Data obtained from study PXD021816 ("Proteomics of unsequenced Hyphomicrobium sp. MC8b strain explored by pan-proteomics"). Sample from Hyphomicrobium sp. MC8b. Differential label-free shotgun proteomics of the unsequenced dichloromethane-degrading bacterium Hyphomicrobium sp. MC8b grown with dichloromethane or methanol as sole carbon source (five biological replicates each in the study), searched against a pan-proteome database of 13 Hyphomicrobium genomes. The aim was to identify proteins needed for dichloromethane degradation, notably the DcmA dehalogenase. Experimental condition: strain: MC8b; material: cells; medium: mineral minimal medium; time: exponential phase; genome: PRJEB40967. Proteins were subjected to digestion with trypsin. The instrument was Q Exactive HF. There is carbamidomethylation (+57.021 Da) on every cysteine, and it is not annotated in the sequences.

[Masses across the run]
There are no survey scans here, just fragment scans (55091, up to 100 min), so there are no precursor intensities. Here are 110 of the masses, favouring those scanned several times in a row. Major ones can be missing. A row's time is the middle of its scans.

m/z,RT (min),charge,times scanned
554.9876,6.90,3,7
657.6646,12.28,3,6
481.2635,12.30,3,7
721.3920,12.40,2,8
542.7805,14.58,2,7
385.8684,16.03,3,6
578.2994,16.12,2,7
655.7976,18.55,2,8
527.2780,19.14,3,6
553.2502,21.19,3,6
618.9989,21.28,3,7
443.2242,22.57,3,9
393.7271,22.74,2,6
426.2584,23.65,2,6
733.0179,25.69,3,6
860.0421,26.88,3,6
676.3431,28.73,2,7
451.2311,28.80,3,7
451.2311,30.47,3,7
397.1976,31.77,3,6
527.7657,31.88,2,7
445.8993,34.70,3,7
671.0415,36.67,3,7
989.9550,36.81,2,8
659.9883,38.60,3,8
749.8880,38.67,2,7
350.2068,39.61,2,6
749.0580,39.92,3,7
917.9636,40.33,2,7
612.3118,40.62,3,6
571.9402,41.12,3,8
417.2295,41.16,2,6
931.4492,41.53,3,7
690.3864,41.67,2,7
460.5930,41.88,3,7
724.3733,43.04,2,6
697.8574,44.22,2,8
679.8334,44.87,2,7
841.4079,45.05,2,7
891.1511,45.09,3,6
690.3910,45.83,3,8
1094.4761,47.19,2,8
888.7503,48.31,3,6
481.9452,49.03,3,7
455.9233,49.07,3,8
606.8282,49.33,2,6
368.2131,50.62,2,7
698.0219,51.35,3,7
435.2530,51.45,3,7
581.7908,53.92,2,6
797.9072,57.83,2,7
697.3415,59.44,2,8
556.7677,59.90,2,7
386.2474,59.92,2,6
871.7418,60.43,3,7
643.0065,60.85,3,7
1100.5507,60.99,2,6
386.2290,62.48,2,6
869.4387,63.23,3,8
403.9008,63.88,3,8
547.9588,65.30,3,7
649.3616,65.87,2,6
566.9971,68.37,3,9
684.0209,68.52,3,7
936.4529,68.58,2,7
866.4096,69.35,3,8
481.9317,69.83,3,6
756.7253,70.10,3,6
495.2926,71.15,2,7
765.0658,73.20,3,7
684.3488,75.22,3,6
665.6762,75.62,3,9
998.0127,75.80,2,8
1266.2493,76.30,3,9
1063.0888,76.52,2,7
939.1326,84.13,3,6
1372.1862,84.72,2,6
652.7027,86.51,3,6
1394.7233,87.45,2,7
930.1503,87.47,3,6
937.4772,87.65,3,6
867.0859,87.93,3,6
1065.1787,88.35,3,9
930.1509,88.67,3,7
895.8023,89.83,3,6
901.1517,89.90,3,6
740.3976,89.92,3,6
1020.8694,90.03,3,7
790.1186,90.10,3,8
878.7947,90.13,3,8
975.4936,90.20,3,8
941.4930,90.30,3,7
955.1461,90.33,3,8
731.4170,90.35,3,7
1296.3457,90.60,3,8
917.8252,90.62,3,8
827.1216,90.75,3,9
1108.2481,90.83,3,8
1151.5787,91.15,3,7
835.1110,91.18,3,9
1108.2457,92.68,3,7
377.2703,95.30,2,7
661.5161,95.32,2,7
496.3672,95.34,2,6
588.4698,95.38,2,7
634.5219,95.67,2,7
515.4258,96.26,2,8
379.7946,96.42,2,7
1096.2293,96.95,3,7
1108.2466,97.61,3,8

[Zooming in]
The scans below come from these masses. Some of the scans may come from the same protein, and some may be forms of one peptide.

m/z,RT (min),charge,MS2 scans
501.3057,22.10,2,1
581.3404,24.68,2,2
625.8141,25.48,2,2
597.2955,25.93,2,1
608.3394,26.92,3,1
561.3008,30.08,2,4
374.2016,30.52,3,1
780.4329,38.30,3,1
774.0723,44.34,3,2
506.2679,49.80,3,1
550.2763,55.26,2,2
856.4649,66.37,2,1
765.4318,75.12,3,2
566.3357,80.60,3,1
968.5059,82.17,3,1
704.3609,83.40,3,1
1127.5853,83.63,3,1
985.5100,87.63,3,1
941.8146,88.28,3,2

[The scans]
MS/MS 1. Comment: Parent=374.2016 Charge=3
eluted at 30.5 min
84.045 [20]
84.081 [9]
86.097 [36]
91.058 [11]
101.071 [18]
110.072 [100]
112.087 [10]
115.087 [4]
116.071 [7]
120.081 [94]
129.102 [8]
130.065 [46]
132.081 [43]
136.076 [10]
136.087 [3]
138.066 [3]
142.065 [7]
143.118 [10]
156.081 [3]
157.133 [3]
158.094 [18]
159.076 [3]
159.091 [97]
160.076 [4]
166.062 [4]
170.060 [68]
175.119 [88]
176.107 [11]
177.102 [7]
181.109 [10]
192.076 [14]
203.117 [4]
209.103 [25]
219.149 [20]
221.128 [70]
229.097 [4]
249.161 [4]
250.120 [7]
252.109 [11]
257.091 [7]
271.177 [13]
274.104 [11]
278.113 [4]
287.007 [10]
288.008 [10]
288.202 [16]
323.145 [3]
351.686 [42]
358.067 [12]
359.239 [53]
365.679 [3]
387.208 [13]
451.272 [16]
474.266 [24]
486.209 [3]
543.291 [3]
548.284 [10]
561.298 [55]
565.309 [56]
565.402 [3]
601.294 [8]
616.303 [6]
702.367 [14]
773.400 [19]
Fragment matches:
175.119 y_1
288.202 y_2
451.272 y_3
565.309 y_4
702.367 y_5
351.686 y_5++
773.400 y_6
387.208 y_6++
158.094 y_1-NH3
271.177 y_2-NH3
548.284 y_4-NH3
221.128 a_2
181.109 internal AH-CO
209.103 internal AH
250.120 internal NY-CO
252.109 internal HN
278.113 internal NY
323.145 internal AHN
486.209 internal AHNY
86.097 immonium L/I
110.072 immonium H
112.087 immonium R-NH3
120.081 immonium F
136.076 immonium Y
Possible peptides:
1. TFVAHNYLR 0.99
Source protein: GYF domain-containing protein (SAMN04488557_2835, A0A1I7NQI9, Hyphomicrobium facile)

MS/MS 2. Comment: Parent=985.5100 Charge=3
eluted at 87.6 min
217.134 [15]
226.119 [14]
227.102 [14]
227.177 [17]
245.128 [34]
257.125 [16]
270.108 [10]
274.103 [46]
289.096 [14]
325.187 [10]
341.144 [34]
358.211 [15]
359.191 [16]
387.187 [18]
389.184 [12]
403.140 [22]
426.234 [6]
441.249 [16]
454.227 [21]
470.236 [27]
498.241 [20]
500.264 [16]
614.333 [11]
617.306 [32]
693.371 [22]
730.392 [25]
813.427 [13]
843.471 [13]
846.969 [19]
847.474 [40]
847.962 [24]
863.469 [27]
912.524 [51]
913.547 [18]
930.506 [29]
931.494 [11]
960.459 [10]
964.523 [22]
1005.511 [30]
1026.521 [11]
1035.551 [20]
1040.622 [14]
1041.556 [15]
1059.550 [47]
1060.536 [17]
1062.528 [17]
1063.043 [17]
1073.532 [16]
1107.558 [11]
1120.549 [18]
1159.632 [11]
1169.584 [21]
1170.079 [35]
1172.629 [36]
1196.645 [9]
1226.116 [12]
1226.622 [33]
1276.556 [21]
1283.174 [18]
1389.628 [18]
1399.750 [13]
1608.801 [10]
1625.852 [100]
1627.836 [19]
Fragment matches:
470.236 y_4
617.306 y_5
730.392 y_6
843.471 y_7
930.506 y_8
1059.550 y_9
1172.629 y_10
1399.750 y_12
1625.852 y_14
813.427 y_14++
358.211 b_7++
1005.511 y_18-NH3++
1062.528 y_19-NH3++
289.096 internal CGA
341.144 internal PEN
403.140 internal NCGA
454.227 internal IPEN
Possible peptides:
1. AGKPFITVNCGAIPENLIESILFGHEK 0.90
Source protein: DNA-binding transcriptional regulator NtrC (SAMN04488557_0609, A0A1I7MWT9, Hyphomicrobium facile)

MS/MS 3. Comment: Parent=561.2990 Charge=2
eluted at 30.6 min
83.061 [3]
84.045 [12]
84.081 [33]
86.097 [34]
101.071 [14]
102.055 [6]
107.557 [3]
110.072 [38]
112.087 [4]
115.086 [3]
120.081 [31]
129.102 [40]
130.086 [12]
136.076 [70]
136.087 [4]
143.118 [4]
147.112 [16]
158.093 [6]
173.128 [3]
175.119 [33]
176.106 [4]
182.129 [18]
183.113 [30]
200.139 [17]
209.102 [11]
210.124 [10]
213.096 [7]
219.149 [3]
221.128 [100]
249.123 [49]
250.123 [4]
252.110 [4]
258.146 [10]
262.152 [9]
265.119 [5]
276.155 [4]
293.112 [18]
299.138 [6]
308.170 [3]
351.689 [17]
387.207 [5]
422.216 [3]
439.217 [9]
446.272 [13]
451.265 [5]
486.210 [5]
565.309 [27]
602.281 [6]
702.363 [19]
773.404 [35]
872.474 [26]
Fragment matches:
175.119 y_1
451.265 y_3
565.309 y_4
702.363 y_5
351.689 y_5++
773.404 y_6
387.207 y_6++
872.474 y_7
249.123 b_2
158.093 y_1-NH3
221.128 a_2
209.102 internal AH
252.110 internal HN
308.170 internal VAH
422.216 internal VAHN
486.210 internal AHNY
86.097 immonium L/I
110.072 immonium H
112.087 immonium R-NH3
120.081 immonium F
136.076 immonium Y
Possible peptides:
1. TFVAHNYLR picked at isotope +1 0.99
Source protein: GYF domain-containing protein (SAMN04488557_2835, A0A1I7NQI9, Hyphomicrobium facile)

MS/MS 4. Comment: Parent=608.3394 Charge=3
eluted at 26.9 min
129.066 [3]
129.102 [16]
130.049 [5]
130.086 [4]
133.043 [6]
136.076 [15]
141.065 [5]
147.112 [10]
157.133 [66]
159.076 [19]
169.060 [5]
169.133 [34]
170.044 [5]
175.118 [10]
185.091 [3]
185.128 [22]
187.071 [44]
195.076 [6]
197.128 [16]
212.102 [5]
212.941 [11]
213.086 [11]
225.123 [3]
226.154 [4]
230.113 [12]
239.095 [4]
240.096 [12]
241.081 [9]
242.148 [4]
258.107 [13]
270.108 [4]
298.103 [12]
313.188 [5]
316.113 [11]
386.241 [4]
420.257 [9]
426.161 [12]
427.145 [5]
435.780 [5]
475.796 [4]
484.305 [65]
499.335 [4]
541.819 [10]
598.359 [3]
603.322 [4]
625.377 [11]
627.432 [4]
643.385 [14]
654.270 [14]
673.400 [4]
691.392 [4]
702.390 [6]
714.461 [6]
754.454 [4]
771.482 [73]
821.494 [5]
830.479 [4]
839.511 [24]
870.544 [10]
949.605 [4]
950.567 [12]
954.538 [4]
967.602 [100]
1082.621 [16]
Fragment matches: none made
Possible peptides: unidentified

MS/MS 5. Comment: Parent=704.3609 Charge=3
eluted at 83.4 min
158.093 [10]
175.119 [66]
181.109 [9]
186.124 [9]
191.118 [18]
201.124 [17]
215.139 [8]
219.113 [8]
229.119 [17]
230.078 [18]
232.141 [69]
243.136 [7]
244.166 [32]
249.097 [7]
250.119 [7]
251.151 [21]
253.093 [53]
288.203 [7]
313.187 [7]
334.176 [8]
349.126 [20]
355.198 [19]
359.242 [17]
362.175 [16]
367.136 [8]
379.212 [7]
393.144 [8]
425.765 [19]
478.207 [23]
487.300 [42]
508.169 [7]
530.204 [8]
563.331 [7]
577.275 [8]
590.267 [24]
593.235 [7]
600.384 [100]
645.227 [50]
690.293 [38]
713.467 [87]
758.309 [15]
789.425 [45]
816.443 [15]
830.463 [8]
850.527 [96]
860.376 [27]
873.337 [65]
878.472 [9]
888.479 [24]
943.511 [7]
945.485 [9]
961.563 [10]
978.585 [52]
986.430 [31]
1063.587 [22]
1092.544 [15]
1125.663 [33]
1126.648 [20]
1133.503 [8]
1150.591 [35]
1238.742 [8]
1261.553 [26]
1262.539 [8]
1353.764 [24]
Fragment matches:
175.119 y_1
232.141 y_2
478.207 y_4
593.235 y_5
690.293 y_6
158.093 b_3++
577.275 b_5
789.425 b_7
1150.591 b_10
Possible peptides:
1. TGRFDLVVFDVGLPDMDGR picked at isotope +2 0.90
Source protein: DNA-binding response regulator, OmpR family, contains REC and winged-helix (WHTH) domain (SAMN04488557_3297, A0A1I7NSX6, Hyphomicrobium facile)

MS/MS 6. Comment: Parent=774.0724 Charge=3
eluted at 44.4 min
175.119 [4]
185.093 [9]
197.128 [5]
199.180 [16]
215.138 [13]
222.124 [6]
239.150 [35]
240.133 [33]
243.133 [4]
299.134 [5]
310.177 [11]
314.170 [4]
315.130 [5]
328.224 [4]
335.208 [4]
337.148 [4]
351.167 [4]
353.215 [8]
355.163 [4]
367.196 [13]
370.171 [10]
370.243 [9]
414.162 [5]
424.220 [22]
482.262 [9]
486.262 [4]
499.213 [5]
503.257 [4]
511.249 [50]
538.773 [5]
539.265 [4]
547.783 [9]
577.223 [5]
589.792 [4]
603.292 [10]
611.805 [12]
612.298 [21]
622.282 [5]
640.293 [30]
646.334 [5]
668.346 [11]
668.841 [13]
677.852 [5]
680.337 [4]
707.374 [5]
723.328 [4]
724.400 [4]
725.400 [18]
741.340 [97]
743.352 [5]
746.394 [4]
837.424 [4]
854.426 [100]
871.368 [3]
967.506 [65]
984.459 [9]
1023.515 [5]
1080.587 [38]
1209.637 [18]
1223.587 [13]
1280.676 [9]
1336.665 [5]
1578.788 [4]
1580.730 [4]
Fragment matches:
310.177 y_2
367.196 y_3
424.220 y_4
511.249 y_5
640.293 y_6
741.340 y_7
854.426 y_8
967.506 y_9
1080.587 y_10
1209.637 y_11
1280.676 y_12
1578.788 y_15
370.243 b_3
622.282 y_6-H2O
723.328 y_7-H2O
239.150 b_2-H2O
240.133 b_2-NH3
353.215 b_3-NH3
482.262 b_4-NH3
724.400 b_6-H2O
1023.515 b_9-NH3
547.783 b_10-NH3++
1223.587 b_11-NH3
611.805 b_11-H2O++
612.298 b_11-NH3++
1336.665 b_12-NH3
668.346 b_12-H2O++
668.841 b_12-NH3++
185.093 internal PS
197.128 internal IT-H2O
215.138 internal IT
243.133 internal IE
299.134 internal PSN
314.170 internal AEL
315.130 internal NAE
328.224 internal LIT
370.171 internal PSNA
414.162 internal DPSN
499.213 internal PSNAE
Possible peptides:
1. QKIEKDPSNAELLITESGGYK 0.99
Source protein: DNA-binding response regulator, OmpR family, contains REC and winged-helix (WHTH) domain (SAMN04488557_3297, A0A1I7NSX6, Hyphomicrobium facile)

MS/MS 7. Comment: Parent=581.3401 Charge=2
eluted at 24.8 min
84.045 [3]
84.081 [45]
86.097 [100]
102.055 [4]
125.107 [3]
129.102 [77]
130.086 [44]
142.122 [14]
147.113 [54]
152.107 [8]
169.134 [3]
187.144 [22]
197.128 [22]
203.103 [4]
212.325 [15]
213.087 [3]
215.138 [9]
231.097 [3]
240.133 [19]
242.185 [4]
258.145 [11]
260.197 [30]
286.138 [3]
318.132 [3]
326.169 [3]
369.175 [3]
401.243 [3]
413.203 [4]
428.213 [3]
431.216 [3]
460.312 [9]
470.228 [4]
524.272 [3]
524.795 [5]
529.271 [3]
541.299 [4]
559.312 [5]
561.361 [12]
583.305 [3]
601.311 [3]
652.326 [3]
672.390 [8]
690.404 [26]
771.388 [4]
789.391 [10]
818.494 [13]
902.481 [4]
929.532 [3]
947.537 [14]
Fragment matches:
147.113 y_1
260.197 y_2
460.312 y_4
561.361 y_5
690.404 y_6
818.494 y_7
947.537 y_8
524.795 y_9++
215.138 b_2
601.311 b_5
789.391 b_7
902.481 b_8
129.102 y_1-H2O
130.086 y_1-NH3
242.185 y_2-H2O
672.390 y_6-H2O
401.243 y_7-NH3++
929.532 y_8-H2O
197.128 b_2-H2O
326.169 b_3-H2O
583.305 b_5-H2O
771.388 b_7-H2O
187.144 a_2
203.103 internal TE-CO
213.087 internal TE-H2O
231.097 internal TE
240.133 internal EK-H2O
258.145 internal EK
84.045 immonium E-H2O
84.081 immonium K-NH3
86.097 immonium L/I
102.055 immonium E
Possible peptides:
1. LTEKETSILK 0.99
Source protein: DNA-binding response regulator, OmpR family, contains REC and winged-helix (WHTH) domain (SAMN04488557_3297, A0A1I7NSX6, Hyphomicrobium facile)

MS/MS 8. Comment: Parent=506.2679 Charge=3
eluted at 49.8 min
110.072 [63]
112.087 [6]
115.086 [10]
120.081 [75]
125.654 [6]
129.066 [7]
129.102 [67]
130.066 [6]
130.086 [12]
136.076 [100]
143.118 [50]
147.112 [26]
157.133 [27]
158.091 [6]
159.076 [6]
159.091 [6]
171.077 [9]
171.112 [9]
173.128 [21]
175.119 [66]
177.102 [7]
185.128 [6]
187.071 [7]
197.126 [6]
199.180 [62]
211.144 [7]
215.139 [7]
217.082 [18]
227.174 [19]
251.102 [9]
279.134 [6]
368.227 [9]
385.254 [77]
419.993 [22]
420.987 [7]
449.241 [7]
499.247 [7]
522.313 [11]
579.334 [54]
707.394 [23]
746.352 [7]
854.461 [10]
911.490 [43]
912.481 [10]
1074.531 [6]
Fragment matches:
175.119 y_1
385.254 y_3
522.313 y_4
579.334 y_5
707.394 y_6
854.461 y_7
911.490 y_8
227.174 b_2
158.091 y_1-NH3
368.227 y_3-NH3
199.180 a_2
197.126 internal LT-H2O
211.144 internal PL
215.139 internal LT
217.082 internal TD
110.072 immonium H
112.087 immonium R-NH3
120.081 immonium F
136.076 immonium Y
Possible peptides:
1. ILTDYGFQGHPLR 0.99
Source protein: NADH-quinone oxidoreductase subunit C (nuoC, A0A1I7NG98, Hyphomicrobium facile)

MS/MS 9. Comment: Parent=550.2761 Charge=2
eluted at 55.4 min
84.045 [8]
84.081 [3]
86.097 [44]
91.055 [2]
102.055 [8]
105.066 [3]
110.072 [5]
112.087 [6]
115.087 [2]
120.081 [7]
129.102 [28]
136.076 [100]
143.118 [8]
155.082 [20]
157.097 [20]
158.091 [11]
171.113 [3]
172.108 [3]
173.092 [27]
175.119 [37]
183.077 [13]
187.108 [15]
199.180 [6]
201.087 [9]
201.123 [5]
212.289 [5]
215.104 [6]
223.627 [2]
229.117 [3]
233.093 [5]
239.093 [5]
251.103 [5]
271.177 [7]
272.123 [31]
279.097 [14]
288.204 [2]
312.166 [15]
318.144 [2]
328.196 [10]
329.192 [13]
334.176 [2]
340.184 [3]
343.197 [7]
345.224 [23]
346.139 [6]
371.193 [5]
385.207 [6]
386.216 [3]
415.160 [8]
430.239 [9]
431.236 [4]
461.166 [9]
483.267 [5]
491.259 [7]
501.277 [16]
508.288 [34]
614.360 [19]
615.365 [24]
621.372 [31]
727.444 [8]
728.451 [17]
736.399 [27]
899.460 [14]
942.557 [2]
Fragment matches:
175.119 y_1
288.204 y_2
345.224 y_3
508.288 y_4
621.372 y_5
736.399 y_6
899.460 y_7
201.087 b_2
158.091 y_1-NH3
271.177 y_2-NH3
328.196 y_3-NH3
491.259 y_4-NH3
183.077 b_2-H2O
346.139 b_3-H2O
461.166 b_4-H2O
102.055 a_1
173.092 a_2
143.118 internal GI-CO
171.113 internal GI
201.123 internal DL-CO
229.117 internal DL
251.103 internal YD-CO
279.097 internal YD
334.176 internal LYG
84.045 immonium E-H2O
86.097 immonium L/I
112.087 immonium R-NH3
136.076 immonium Y
Possible peptides:
1. EAYDLYGIR 0.99
Source protein: NADH-quinone oxidoreductase subunit C (nuoC, A0A1I7NG98, Hyphomicrobium facile)
Apparently also in the isolation window: GVDVLIATPGR, 2+, precursor 549.32. Ions: b_2 157.097, b_3 272.123, y_3 329.192, b_4 371.193, y_4 430.239, y_5 501.277, y_6 614.360, y_7 727.444

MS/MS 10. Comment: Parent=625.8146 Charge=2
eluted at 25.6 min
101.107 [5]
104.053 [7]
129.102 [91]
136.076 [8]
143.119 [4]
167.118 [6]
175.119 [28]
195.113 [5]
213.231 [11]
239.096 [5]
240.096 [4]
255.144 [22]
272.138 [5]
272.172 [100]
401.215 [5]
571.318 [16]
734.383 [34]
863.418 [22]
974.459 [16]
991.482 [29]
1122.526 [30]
Fragment matches:
175.119 y_1
272.172 y_2
401.215 y_3
571.318 y_5
734.383 y_6
863.418 y_7
991.482 y_8
1122.526 y_9
255.144 y_2-NH3
974.459 y_8-NH3
101.107 a_1
104.053 immonium M
136.076 immonium Y
Possible peptides:
1. KMQEYGLEPR 0.99
Source protein: DNA-binding transcriptional regulator NtrC (SAMN04488557_0609, A0A1I7MWT9, Hyphomicrobium facile)

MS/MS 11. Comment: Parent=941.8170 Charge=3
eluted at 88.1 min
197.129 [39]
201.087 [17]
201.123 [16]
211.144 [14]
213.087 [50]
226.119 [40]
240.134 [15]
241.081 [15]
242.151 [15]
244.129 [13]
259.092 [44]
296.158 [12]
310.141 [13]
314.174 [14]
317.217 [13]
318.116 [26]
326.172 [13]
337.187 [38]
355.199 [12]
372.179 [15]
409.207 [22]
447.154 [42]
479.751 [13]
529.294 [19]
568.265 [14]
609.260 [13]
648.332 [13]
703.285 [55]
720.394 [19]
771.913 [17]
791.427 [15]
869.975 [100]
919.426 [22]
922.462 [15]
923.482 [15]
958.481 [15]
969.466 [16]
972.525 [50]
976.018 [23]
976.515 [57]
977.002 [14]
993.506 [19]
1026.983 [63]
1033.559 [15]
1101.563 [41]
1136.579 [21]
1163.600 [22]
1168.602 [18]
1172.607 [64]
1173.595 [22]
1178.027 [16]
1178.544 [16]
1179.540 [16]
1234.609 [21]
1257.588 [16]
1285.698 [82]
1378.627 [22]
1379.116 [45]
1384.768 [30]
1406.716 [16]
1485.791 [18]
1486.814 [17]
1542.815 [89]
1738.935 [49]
Fragment matches: none made
Possible peptides: no confident match

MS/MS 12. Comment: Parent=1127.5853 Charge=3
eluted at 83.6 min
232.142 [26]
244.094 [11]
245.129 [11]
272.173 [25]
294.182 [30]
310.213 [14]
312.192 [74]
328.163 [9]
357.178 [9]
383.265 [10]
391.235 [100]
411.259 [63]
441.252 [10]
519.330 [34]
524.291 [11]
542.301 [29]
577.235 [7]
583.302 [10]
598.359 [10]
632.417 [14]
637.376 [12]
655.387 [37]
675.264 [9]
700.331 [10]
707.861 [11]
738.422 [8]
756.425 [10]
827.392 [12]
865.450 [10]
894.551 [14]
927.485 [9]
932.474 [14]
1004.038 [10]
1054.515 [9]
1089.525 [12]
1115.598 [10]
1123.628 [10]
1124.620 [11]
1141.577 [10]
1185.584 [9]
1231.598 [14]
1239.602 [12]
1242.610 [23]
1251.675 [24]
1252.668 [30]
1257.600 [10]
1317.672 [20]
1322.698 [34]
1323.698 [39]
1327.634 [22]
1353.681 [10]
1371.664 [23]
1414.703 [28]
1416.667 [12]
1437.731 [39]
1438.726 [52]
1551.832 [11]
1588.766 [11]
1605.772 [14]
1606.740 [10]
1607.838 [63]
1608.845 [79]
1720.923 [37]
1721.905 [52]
Fragment matches:
294.182 y_2
391.235 y_3
519.330 y_4
632.417 y_5
894.551 y_7
1123.628 y_9
1251.675 y_11
1322.698 y_12
1437.731 y_13
1607.838 y_15
1720.923 y_16
312.192 b_3
411.259 b_4
542.301 b_5
655.387 b_6
756.425 b_7
927.485 b_9
1115.598 b_11
1416.667 b_14
1353.681 y_26-NH3++
524.291 b_5-H2O
637.376 b_6-H2O
738.422 b_7-H2O
383.265 a_4
244.094 internal DQ
245.129 internal PF
310.213 internal PIV
357.178 internal DQI
441.252 internal PIVM
1252.668 y_11 isotope
1323.698 y_12 isotope
1438.726 y_13 isotope
1608.845 y_15 isotope
Possible peptides:
1. TPIVMLTGNTSDADQILGLDAGANDYVLKPFK picked at isotope +3 0.95
Source protein: DNA-binding response regulator, OmpR family, contains REC and winged-helix (WHTH) domain (SAMN04488557_3297, A0A1I7NSX6, Hyphomicrobium facile)

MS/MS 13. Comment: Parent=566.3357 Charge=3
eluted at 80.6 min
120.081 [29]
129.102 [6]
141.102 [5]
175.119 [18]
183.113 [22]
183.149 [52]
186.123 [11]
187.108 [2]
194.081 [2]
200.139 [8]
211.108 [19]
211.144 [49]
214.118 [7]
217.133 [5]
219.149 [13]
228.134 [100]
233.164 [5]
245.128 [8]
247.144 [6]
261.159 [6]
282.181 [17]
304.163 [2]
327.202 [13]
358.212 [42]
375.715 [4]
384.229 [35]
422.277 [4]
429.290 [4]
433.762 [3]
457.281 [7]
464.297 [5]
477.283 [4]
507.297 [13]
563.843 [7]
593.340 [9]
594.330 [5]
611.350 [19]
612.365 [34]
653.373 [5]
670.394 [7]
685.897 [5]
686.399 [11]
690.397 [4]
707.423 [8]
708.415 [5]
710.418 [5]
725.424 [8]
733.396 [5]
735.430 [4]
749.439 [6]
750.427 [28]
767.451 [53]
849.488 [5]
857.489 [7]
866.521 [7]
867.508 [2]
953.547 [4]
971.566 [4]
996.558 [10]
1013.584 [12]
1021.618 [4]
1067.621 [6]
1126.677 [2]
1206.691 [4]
Fragment matches:
175.119 y_1
304.163 y_2
670.394 y_5
767.451 y_6
384.229 y_6++
866.521 y_7
433.762 y_7++
1013.584 y_8
507.297 y_8++
1126.677 y_9
563.843 y_9++
612.365 y_10++
685.897 y_11++
735.430 y_12++
228.134 b_2
327.202 b_3
653.373 y_5-NH3
749.439 y_6-H2O
750.427 y_6-NH3
375.715 y_6-NH3++
849.488 y_7-NH3
996.558 y_8-NH3
1206.691 y_10-NH3
211.108 b_2-NH3
200.139 a_2
183.149 internal PI-CO
186.123 internal NV-CO
211.144 internal PI
214.118 internal NV
217.133 internal FP-CO
219.149 internal VF-CO
233.164 internal IF-CO
245.128 internal FP
247.144 internal VF
261.159 internal IF
358.212 internal FPI
457.281 internal VFPI
464.297 internal PPLR
593.340 internal PPLRE
120.081 immonium F
Possible peptides:
1. LNVFPIFVPPLRER 0.99
Source protein: DNA-binding transcriptional regulator NtrC (SAMN04488557_0609, A0A1I7MWT9, Hyphomicrobium facile)

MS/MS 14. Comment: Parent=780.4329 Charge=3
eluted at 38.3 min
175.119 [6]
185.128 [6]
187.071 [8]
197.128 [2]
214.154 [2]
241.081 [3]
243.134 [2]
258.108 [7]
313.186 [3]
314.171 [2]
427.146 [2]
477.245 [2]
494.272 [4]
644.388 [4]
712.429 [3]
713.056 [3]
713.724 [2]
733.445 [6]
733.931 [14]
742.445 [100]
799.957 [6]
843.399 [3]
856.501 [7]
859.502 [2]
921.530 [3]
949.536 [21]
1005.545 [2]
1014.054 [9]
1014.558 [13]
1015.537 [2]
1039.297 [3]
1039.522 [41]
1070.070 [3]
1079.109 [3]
Fragment matches:
175.119 y_1
644.388 y_11++
742.445 y_13++
799.957 y_14++
856.501 y_15++
949.536 y_17++
1014.054 y_18++
185.128 b_2
313.186 b_3
733.931 y_13-NH3++
1005.545 y_18-NH3++
187.071 internal EG
197.128 internal PV
243.134 internal EI
258.108 internal QE
1014.558 y_18++ isotope
Possible peptides:
1. ALQEGEIDPVGAKRP(ox)VKVNFR 0.15
2. ALQEGEIDP(ox)VGAKRPVKVNFR 0.10
3. none of these 0.75
Source protein: DNA-binding transcriptional regulator NtrC (SAMN04488557_0609, A0A1I7MWT9, Hyphomicrobium facile), if the peptide is right

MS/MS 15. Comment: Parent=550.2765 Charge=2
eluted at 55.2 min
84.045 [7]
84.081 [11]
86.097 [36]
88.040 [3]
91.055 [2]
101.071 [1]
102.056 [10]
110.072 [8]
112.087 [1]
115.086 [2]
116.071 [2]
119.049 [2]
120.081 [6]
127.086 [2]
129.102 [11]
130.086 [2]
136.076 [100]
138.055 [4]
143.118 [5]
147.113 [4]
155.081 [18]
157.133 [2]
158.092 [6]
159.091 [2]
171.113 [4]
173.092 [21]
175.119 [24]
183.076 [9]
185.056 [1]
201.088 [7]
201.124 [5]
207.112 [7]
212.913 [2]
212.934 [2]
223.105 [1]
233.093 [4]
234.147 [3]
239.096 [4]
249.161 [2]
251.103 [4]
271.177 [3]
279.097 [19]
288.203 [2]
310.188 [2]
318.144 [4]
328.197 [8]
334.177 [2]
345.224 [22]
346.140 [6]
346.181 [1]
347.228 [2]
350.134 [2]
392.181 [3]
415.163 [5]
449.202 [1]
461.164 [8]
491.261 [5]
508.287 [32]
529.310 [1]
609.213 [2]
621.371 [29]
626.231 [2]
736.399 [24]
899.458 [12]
Same precursor as scan 9 and at about the same time. Recurring here: that scan's b_2, y_1, y_2, y_3, y_4, y_5, y_6 and y_7.
Fragment matches:
175.119 y_1
288.203 y_2
345.224 y_3
508.287 y_4
621.371 y_5
736.399 y_6
899.458 y_7
201.088 b_2
158.092 y_1-NH3
271.177 y_2-NH3
328.197 y_3-NH3
491.261 y_4-NH3
183.076 b_2-H2O
346.140 b_3-H2O
461.164 b_4-H2O
102.056 a_1
173.092 a_2
143.118 internal GI-CO
171.113 internal GI
251.103 internal YD-CO
279.097 internal YD
334.177 internal LYG
350.134 internal AYD
392.181 internal YDL
449.202 internal DLYG
84.045 immonium E-H2O
86.097 immonium L/I
88.040 immonium D
112.087 immonium R-NH3
136.076 immonium Y
Possible peptides:
1. EAYDLYGIR 0.99
Source protein: NADH-quinone oxidoreductase subunit C (nuoC, A0A1I7NG98, Hyphomicrobium facile)

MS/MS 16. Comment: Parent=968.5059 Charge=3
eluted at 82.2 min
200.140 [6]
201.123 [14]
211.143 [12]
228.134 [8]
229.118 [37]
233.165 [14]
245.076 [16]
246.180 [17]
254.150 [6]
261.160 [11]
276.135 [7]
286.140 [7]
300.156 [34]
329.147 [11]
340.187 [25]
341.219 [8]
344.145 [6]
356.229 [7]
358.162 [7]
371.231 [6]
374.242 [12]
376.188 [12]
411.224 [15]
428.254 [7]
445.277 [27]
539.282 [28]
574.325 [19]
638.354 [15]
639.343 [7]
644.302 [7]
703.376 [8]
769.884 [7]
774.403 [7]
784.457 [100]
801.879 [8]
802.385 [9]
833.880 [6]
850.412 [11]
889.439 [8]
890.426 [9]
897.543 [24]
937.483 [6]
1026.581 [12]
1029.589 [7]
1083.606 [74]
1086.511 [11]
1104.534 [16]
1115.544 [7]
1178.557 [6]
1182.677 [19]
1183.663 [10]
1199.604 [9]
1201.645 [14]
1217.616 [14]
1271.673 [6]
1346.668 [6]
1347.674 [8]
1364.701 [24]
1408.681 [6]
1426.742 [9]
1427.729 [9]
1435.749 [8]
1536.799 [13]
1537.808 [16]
Fragment matches: none made
Possible peptides: none found

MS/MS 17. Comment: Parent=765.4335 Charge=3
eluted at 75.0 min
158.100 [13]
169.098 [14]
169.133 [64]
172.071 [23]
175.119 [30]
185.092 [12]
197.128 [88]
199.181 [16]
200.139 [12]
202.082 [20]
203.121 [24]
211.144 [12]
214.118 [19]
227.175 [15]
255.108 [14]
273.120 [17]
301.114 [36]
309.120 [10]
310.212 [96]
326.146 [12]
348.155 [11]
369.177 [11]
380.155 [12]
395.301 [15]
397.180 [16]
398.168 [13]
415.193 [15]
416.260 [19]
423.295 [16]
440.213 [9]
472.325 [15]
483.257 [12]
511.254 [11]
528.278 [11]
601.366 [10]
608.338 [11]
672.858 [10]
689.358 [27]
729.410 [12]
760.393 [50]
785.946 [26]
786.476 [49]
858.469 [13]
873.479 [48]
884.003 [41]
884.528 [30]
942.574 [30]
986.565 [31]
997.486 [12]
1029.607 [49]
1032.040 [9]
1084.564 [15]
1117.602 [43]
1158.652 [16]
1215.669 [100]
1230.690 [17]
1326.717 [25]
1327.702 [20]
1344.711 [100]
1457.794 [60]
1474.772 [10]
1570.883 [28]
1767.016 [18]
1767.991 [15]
Fragment matches:
175.119 y_1
472.325 y_4
601.366 y_5
786.476 y_7
942.574 y_9
1029.607 y_10
1158.652 y_11
1215.669 y_12
608.338 y_12++
1344.711 y_13
672.858 y_13++
1457.794 y_14
729.410 y_14++
1570.883 y_15
785.946 y_15++
1767.016 y_17
884.003 y_17++
214.118 b_3
415.193 b_5
528.278 b_6
397.180 b_5-H2O
398.168 b_5-NH3
511.254 b_6-NH3
169.133 internal PV-CO
197.128 internal PV
199.181 internal LI-CO
202.082 internal SN
211.144 internal IP
227.175 internal LI
255.108 internal ASN-H2O
273.120 internal ASN
310.212 internal IPV
423.295 internal IPVL
Possible peptides:
1. AAASNIPVLIEGESGVGKELIAR 0.90
Source protein: DNA-binding transcriptional regulator NtrC (SAMN04488557_0609, A0A1I7MWT9, Hyphomicrobium facile)

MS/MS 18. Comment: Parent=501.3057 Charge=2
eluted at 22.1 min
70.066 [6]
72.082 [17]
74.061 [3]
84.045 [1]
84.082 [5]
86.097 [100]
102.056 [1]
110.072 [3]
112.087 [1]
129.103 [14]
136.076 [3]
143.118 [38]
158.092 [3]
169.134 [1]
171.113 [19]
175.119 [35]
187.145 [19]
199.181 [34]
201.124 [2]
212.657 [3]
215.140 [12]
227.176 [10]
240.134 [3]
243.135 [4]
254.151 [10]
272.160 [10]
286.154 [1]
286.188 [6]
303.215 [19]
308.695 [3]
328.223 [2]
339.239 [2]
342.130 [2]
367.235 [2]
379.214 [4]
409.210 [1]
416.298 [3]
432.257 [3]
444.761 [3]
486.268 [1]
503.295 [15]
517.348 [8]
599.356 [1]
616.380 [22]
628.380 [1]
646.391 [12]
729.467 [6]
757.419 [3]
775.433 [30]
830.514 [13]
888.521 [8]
Fragment matches:
175.119 y_1
303.215 y_2
416.298 y_3
517.348 y_4
646.391 y_5
775.433 y_6
888.521 y_7
444.761 y_7++
227.176 b_2
158.092 y_1-NH3
286.188 y_2-NH3
628.380 y_5-H2O
757.419 y_6-H2O
379.214 y_6-H2O++
199.181 a_2
328.223 a_3
187.145 internal TI-CO
215.140 internal TI
243.135 internal LE
74.061 immonium T
84.045 immonium E-H2O
84.082 immonium K-NH3
86.097 immonium L/I
102.056 immonium E
112.087 immonium R-NH3
Possible peptides:
1. ILEETIKR 0.99
Source protein: DNA-binding transcriptional regulator NtrC (SAMN04488557_0609, A0A1I7MWT9, Hyphomicrobium facile)
Apparently also in the isolation window: AVTLIAEKR, 2+, precursor 500.81. Ions: b_2 171.113, b_3 272.160, y_3 432.257, y_4 503.295, y_5 616.380, y_6 729.467, y_7 830.514

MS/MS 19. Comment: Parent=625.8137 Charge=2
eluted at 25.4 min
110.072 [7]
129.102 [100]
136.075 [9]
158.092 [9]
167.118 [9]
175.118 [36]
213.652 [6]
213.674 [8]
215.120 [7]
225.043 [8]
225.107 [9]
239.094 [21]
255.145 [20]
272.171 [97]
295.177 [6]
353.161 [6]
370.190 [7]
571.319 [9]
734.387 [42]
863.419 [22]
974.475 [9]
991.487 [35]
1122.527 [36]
Same precursor as scan 10 and at about the same time. Recurring here: that scan's y_1, y_2, y_5, y_6, y_7, y_8 and y_9.
Fragment matches:
175.118 y_1
272.171 y_2
571.319 y_5
734.387 y_6
863.419 y_7
991.487 y_8
1122.527 y_9
158.092 y_1-NH3
255.145 y_2-NH3
974.475 y_8-NH3
370.190 b_3-H2O
136.075 immonium Y
Possible peptides:
1. KMQEYGLEPR 0.99
Source protein: DNA-binding transcriptional regulator NtrC (SAMN04488557_0609, A0A1I7MWT9, Hyphomicrobium facile)

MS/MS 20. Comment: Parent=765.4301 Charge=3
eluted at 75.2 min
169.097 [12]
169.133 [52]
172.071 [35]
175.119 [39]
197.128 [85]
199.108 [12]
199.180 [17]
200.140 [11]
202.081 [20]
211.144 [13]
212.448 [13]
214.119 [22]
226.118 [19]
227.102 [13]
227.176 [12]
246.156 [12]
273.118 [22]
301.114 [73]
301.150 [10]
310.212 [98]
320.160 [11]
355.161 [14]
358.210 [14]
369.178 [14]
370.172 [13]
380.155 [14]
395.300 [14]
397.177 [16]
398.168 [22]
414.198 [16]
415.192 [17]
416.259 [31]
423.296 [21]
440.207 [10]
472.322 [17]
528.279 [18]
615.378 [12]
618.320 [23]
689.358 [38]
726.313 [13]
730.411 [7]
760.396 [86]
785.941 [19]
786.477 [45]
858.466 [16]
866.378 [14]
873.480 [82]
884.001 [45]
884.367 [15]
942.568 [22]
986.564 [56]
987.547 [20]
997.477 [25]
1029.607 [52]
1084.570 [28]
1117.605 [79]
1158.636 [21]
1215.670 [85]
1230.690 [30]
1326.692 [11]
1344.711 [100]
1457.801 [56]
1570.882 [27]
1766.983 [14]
The same precursor as scan 17 and at about the same time. Shared peaks include scan 17's y_11, y_12, y_13, y_14, y_15, y_15++, y_17 and y_17++.
Fragment matches:
175.119 y_1
246.156 y_2
472.322 y_4
786.477 y_7
942.568 y_9
1029.607 y_10
1158.636 y_11
1215.670 y_12
1344.711 y_13
1457.801 y_14
1570.882 y_15
785.941 y_15++
1766.983 y_17
884.001 y_17++
214.119 b_3
301.150 b_4
415.192 b_5
528.279 b_6
1326.692 y_13-H2O
397.177 b_5-H2O
398.168 b_5-NH3
273.118 internal ASN
310.212 internal IPV
423.296 internal IPVL
Possible peptides:
1. AAASNIPVLIEGESGVGKELIAR 0.99
Source protein: DNA-binding transcriptional regulator NtrC (SAMN04488557_0609, A0A1I7MWT9, Hyphomicrobium facile)

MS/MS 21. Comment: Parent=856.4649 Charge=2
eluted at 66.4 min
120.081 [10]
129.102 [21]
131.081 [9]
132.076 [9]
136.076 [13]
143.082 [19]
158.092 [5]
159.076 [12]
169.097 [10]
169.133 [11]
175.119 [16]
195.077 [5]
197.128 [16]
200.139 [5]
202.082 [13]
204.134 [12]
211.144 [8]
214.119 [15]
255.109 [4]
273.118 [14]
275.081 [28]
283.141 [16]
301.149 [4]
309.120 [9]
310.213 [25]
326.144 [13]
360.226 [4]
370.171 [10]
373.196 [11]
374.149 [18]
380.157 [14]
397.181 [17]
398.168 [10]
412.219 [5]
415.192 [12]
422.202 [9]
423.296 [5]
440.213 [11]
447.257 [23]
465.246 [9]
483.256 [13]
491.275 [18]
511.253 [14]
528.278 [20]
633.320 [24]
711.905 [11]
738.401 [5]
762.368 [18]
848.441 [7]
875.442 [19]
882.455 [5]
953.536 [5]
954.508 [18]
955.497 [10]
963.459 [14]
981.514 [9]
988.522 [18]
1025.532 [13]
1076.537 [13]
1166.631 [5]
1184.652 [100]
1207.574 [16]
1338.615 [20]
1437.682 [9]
Against scan 20, the neutral mass is about 582.35 Da lighter. Recurring here: scan 20's b_3, b_4, b_5 and b_6. Moved by the same mass: that scan's y_10 to 447.257 (y_5 here), y_12 to 633.320 (y_7 here), y_13 to 762.368 (y_8 here), y_14 to 875.442 (y_9 here), y_15 to 988.522 (y_10 here).
Fragment matches:
204.134 y_2
360.226 y_4
447.257 y_5
633.320 y_7
762.368 y_8
875.442 y_9
988.522 y_10
1184.652 y_12
143.082 b_2
214.119 b_3
301.149 b_4
415.192 b_5
528.278 b_6
129.102 y_1-H2O
1166.631 y_12-H2O
283.141 b_4-H2O
397.181 b_5-H2O
398.168 b_5-NH3
511.253 b_6-NH3
255.109 internal ASN-H2O
273.118 internal ASN
310.213 internal IPV
412.219 internal SNIP
423.296 internal IPVL
Possible peptides:
1. AAASNIPVLIEGESGVGK 0.99
Source protein: DNA-binding transcriptional regulator NtrC (SAMN04488557_0609, A0A1I7MWT9, Hyphomicrobium facile)
Apparently also in the isolation window: NCVMMLDEIDKMGR, 2+, precursor 856.39. Ions: y_1 175.119, b_2 275.081, b_3 374.149, y_4 491.275, y_8 963.459, y_9 1076.537, y_10 1207.574, y_11 1338.615, y_12 1437.682

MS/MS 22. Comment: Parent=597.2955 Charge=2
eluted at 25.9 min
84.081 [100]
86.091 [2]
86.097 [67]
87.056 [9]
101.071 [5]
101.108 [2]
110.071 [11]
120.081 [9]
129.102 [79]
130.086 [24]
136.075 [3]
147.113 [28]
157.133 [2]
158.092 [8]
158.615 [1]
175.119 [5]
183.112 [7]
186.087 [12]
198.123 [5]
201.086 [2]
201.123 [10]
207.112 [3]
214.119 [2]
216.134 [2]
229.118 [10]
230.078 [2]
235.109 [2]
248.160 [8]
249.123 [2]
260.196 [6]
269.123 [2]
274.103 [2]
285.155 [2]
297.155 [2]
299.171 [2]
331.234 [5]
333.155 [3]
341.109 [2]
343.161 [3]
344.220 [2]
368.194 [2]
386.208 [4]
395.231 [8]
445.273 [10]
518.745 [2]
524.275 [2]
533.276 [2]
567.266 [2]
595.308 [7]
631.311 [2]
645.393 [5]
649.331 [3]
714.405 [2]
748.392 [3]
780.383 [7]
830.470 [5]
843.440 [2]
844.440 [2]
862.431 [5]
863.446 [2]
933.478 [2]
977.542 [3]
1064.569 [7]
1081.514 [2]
Fragment matches: none made
Possible peptides: no confident match

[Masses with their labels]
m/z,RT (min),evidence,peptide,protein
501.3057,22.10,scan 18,ILEETIKR,DNA-binding transcriptional regulator NtrC (A0A1I7MWT9)
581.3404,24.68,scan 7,LTEKETSILK,"DNA-binding response regulator, OmpR family, contains REC and winged-helix (WHTH) domain (A0A1I7NSX6)"
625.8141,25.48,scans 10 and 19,KMQEYGLEPR,DNA-binding transcriptional regulator NtrC (A0A1I7MWT9)
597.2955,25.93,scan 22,no label,-
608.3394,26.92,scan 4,no label,-
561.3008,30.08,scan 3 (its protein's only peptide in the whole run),TFVAHNYLR picked at isotope +1,GYF domain-containing protein (A0A1I7NQI9) (rests on one peptide)
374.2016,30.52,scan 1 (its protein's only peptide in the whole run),TFVAHNYLR,GYF domain-containing protein (A0A1I7NQI9) (rests on one peptide)
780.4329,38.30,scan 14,ALQEGEIDPVGAKRP(ox)VKVNFR (only a guess),"DNA-binding transcriptional regulator NtrC (A0A1I7MWT9), if the peptide is right"
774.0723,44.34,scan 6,QKIEKDPSNAELLITESGGYK,"DNA-binding response regulator, OmpR family, contains REC and winged-helix (WHTH) domain (A0A1I7NSX6)"
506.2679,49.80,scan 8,ILTDYGFQGHPLR,nuoC
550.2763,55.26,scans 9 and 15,EAYDLYGIR,nuoC
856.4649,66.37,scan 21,AAASNIPVLIEGESGVGK,DNA-binding transcriptional regulator NtrC (A0A1I7MWT9)
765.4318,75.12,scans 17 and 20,AAASNIPVLIEGESGVGKELIAR,DNA-binding transcriptional regulator NtrC (A0A1I7MWT9)
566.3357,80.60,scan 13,LNVFPIFVPPLRER,DNA-binding transcriptional regulator NtrC (A0A1I7MWT9)
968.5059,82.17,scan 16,no label,-
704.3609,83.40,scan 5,TGRFDLVVFDVGLPDMDGR picked at isotope +2,"DNA-binding response regulator, OmpR family, contains REC and winged-helix (WHTH) domain (A0A1I7NSX6)"
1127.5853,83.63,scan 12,TPIVMLTGNTSDADQILGLDAGANDYVLKPFK picked at isotope +3,"DNA-binding response regulator, OmpR family, contains REC and winged-helix (WHTH) domain (A0A1I7NSX6)"
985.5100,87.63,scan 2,AGKPFITVNCGAIPENLIESILFGHEK,DNA-binding transcriptional regulator NtrC (A0A1I7MWT9)
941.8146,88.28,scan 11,no label,-

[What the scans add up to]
- Scans 2, 10, 13, 17, 18, 19, 20 and 21: 6 peptides of DNA-binding transcriptional regulator NtrC (SAMN04488557_0609, A0A1I7MWT9, Hyphomicrobium facile). These scans cover residues 17-24, 163-185, 194-220, 307-320 and 491-500 of its 502 residues. Scan 14 may belong here too.
- Scans 5, 6, 7 and 12: 4 peptides of DNA-binding response regulator, OmpR family, contains REC and winged-helix (WHTH) domain (SAMN04488557_3297, A0A1I7NSX6, Hyphomicrobium facile). These scans cover residues 47-65, 78-109, 156-165 and 205-225 of its 228 residues.
- Scans 8, 9 and 15: 2 peptides of NADH-quinone oxidoreductase subunit C (nuoC, A0A1I7NG98, Hyphomicrobium facile). These scans cover residues 114-122 and 132-144 of its 201 residues.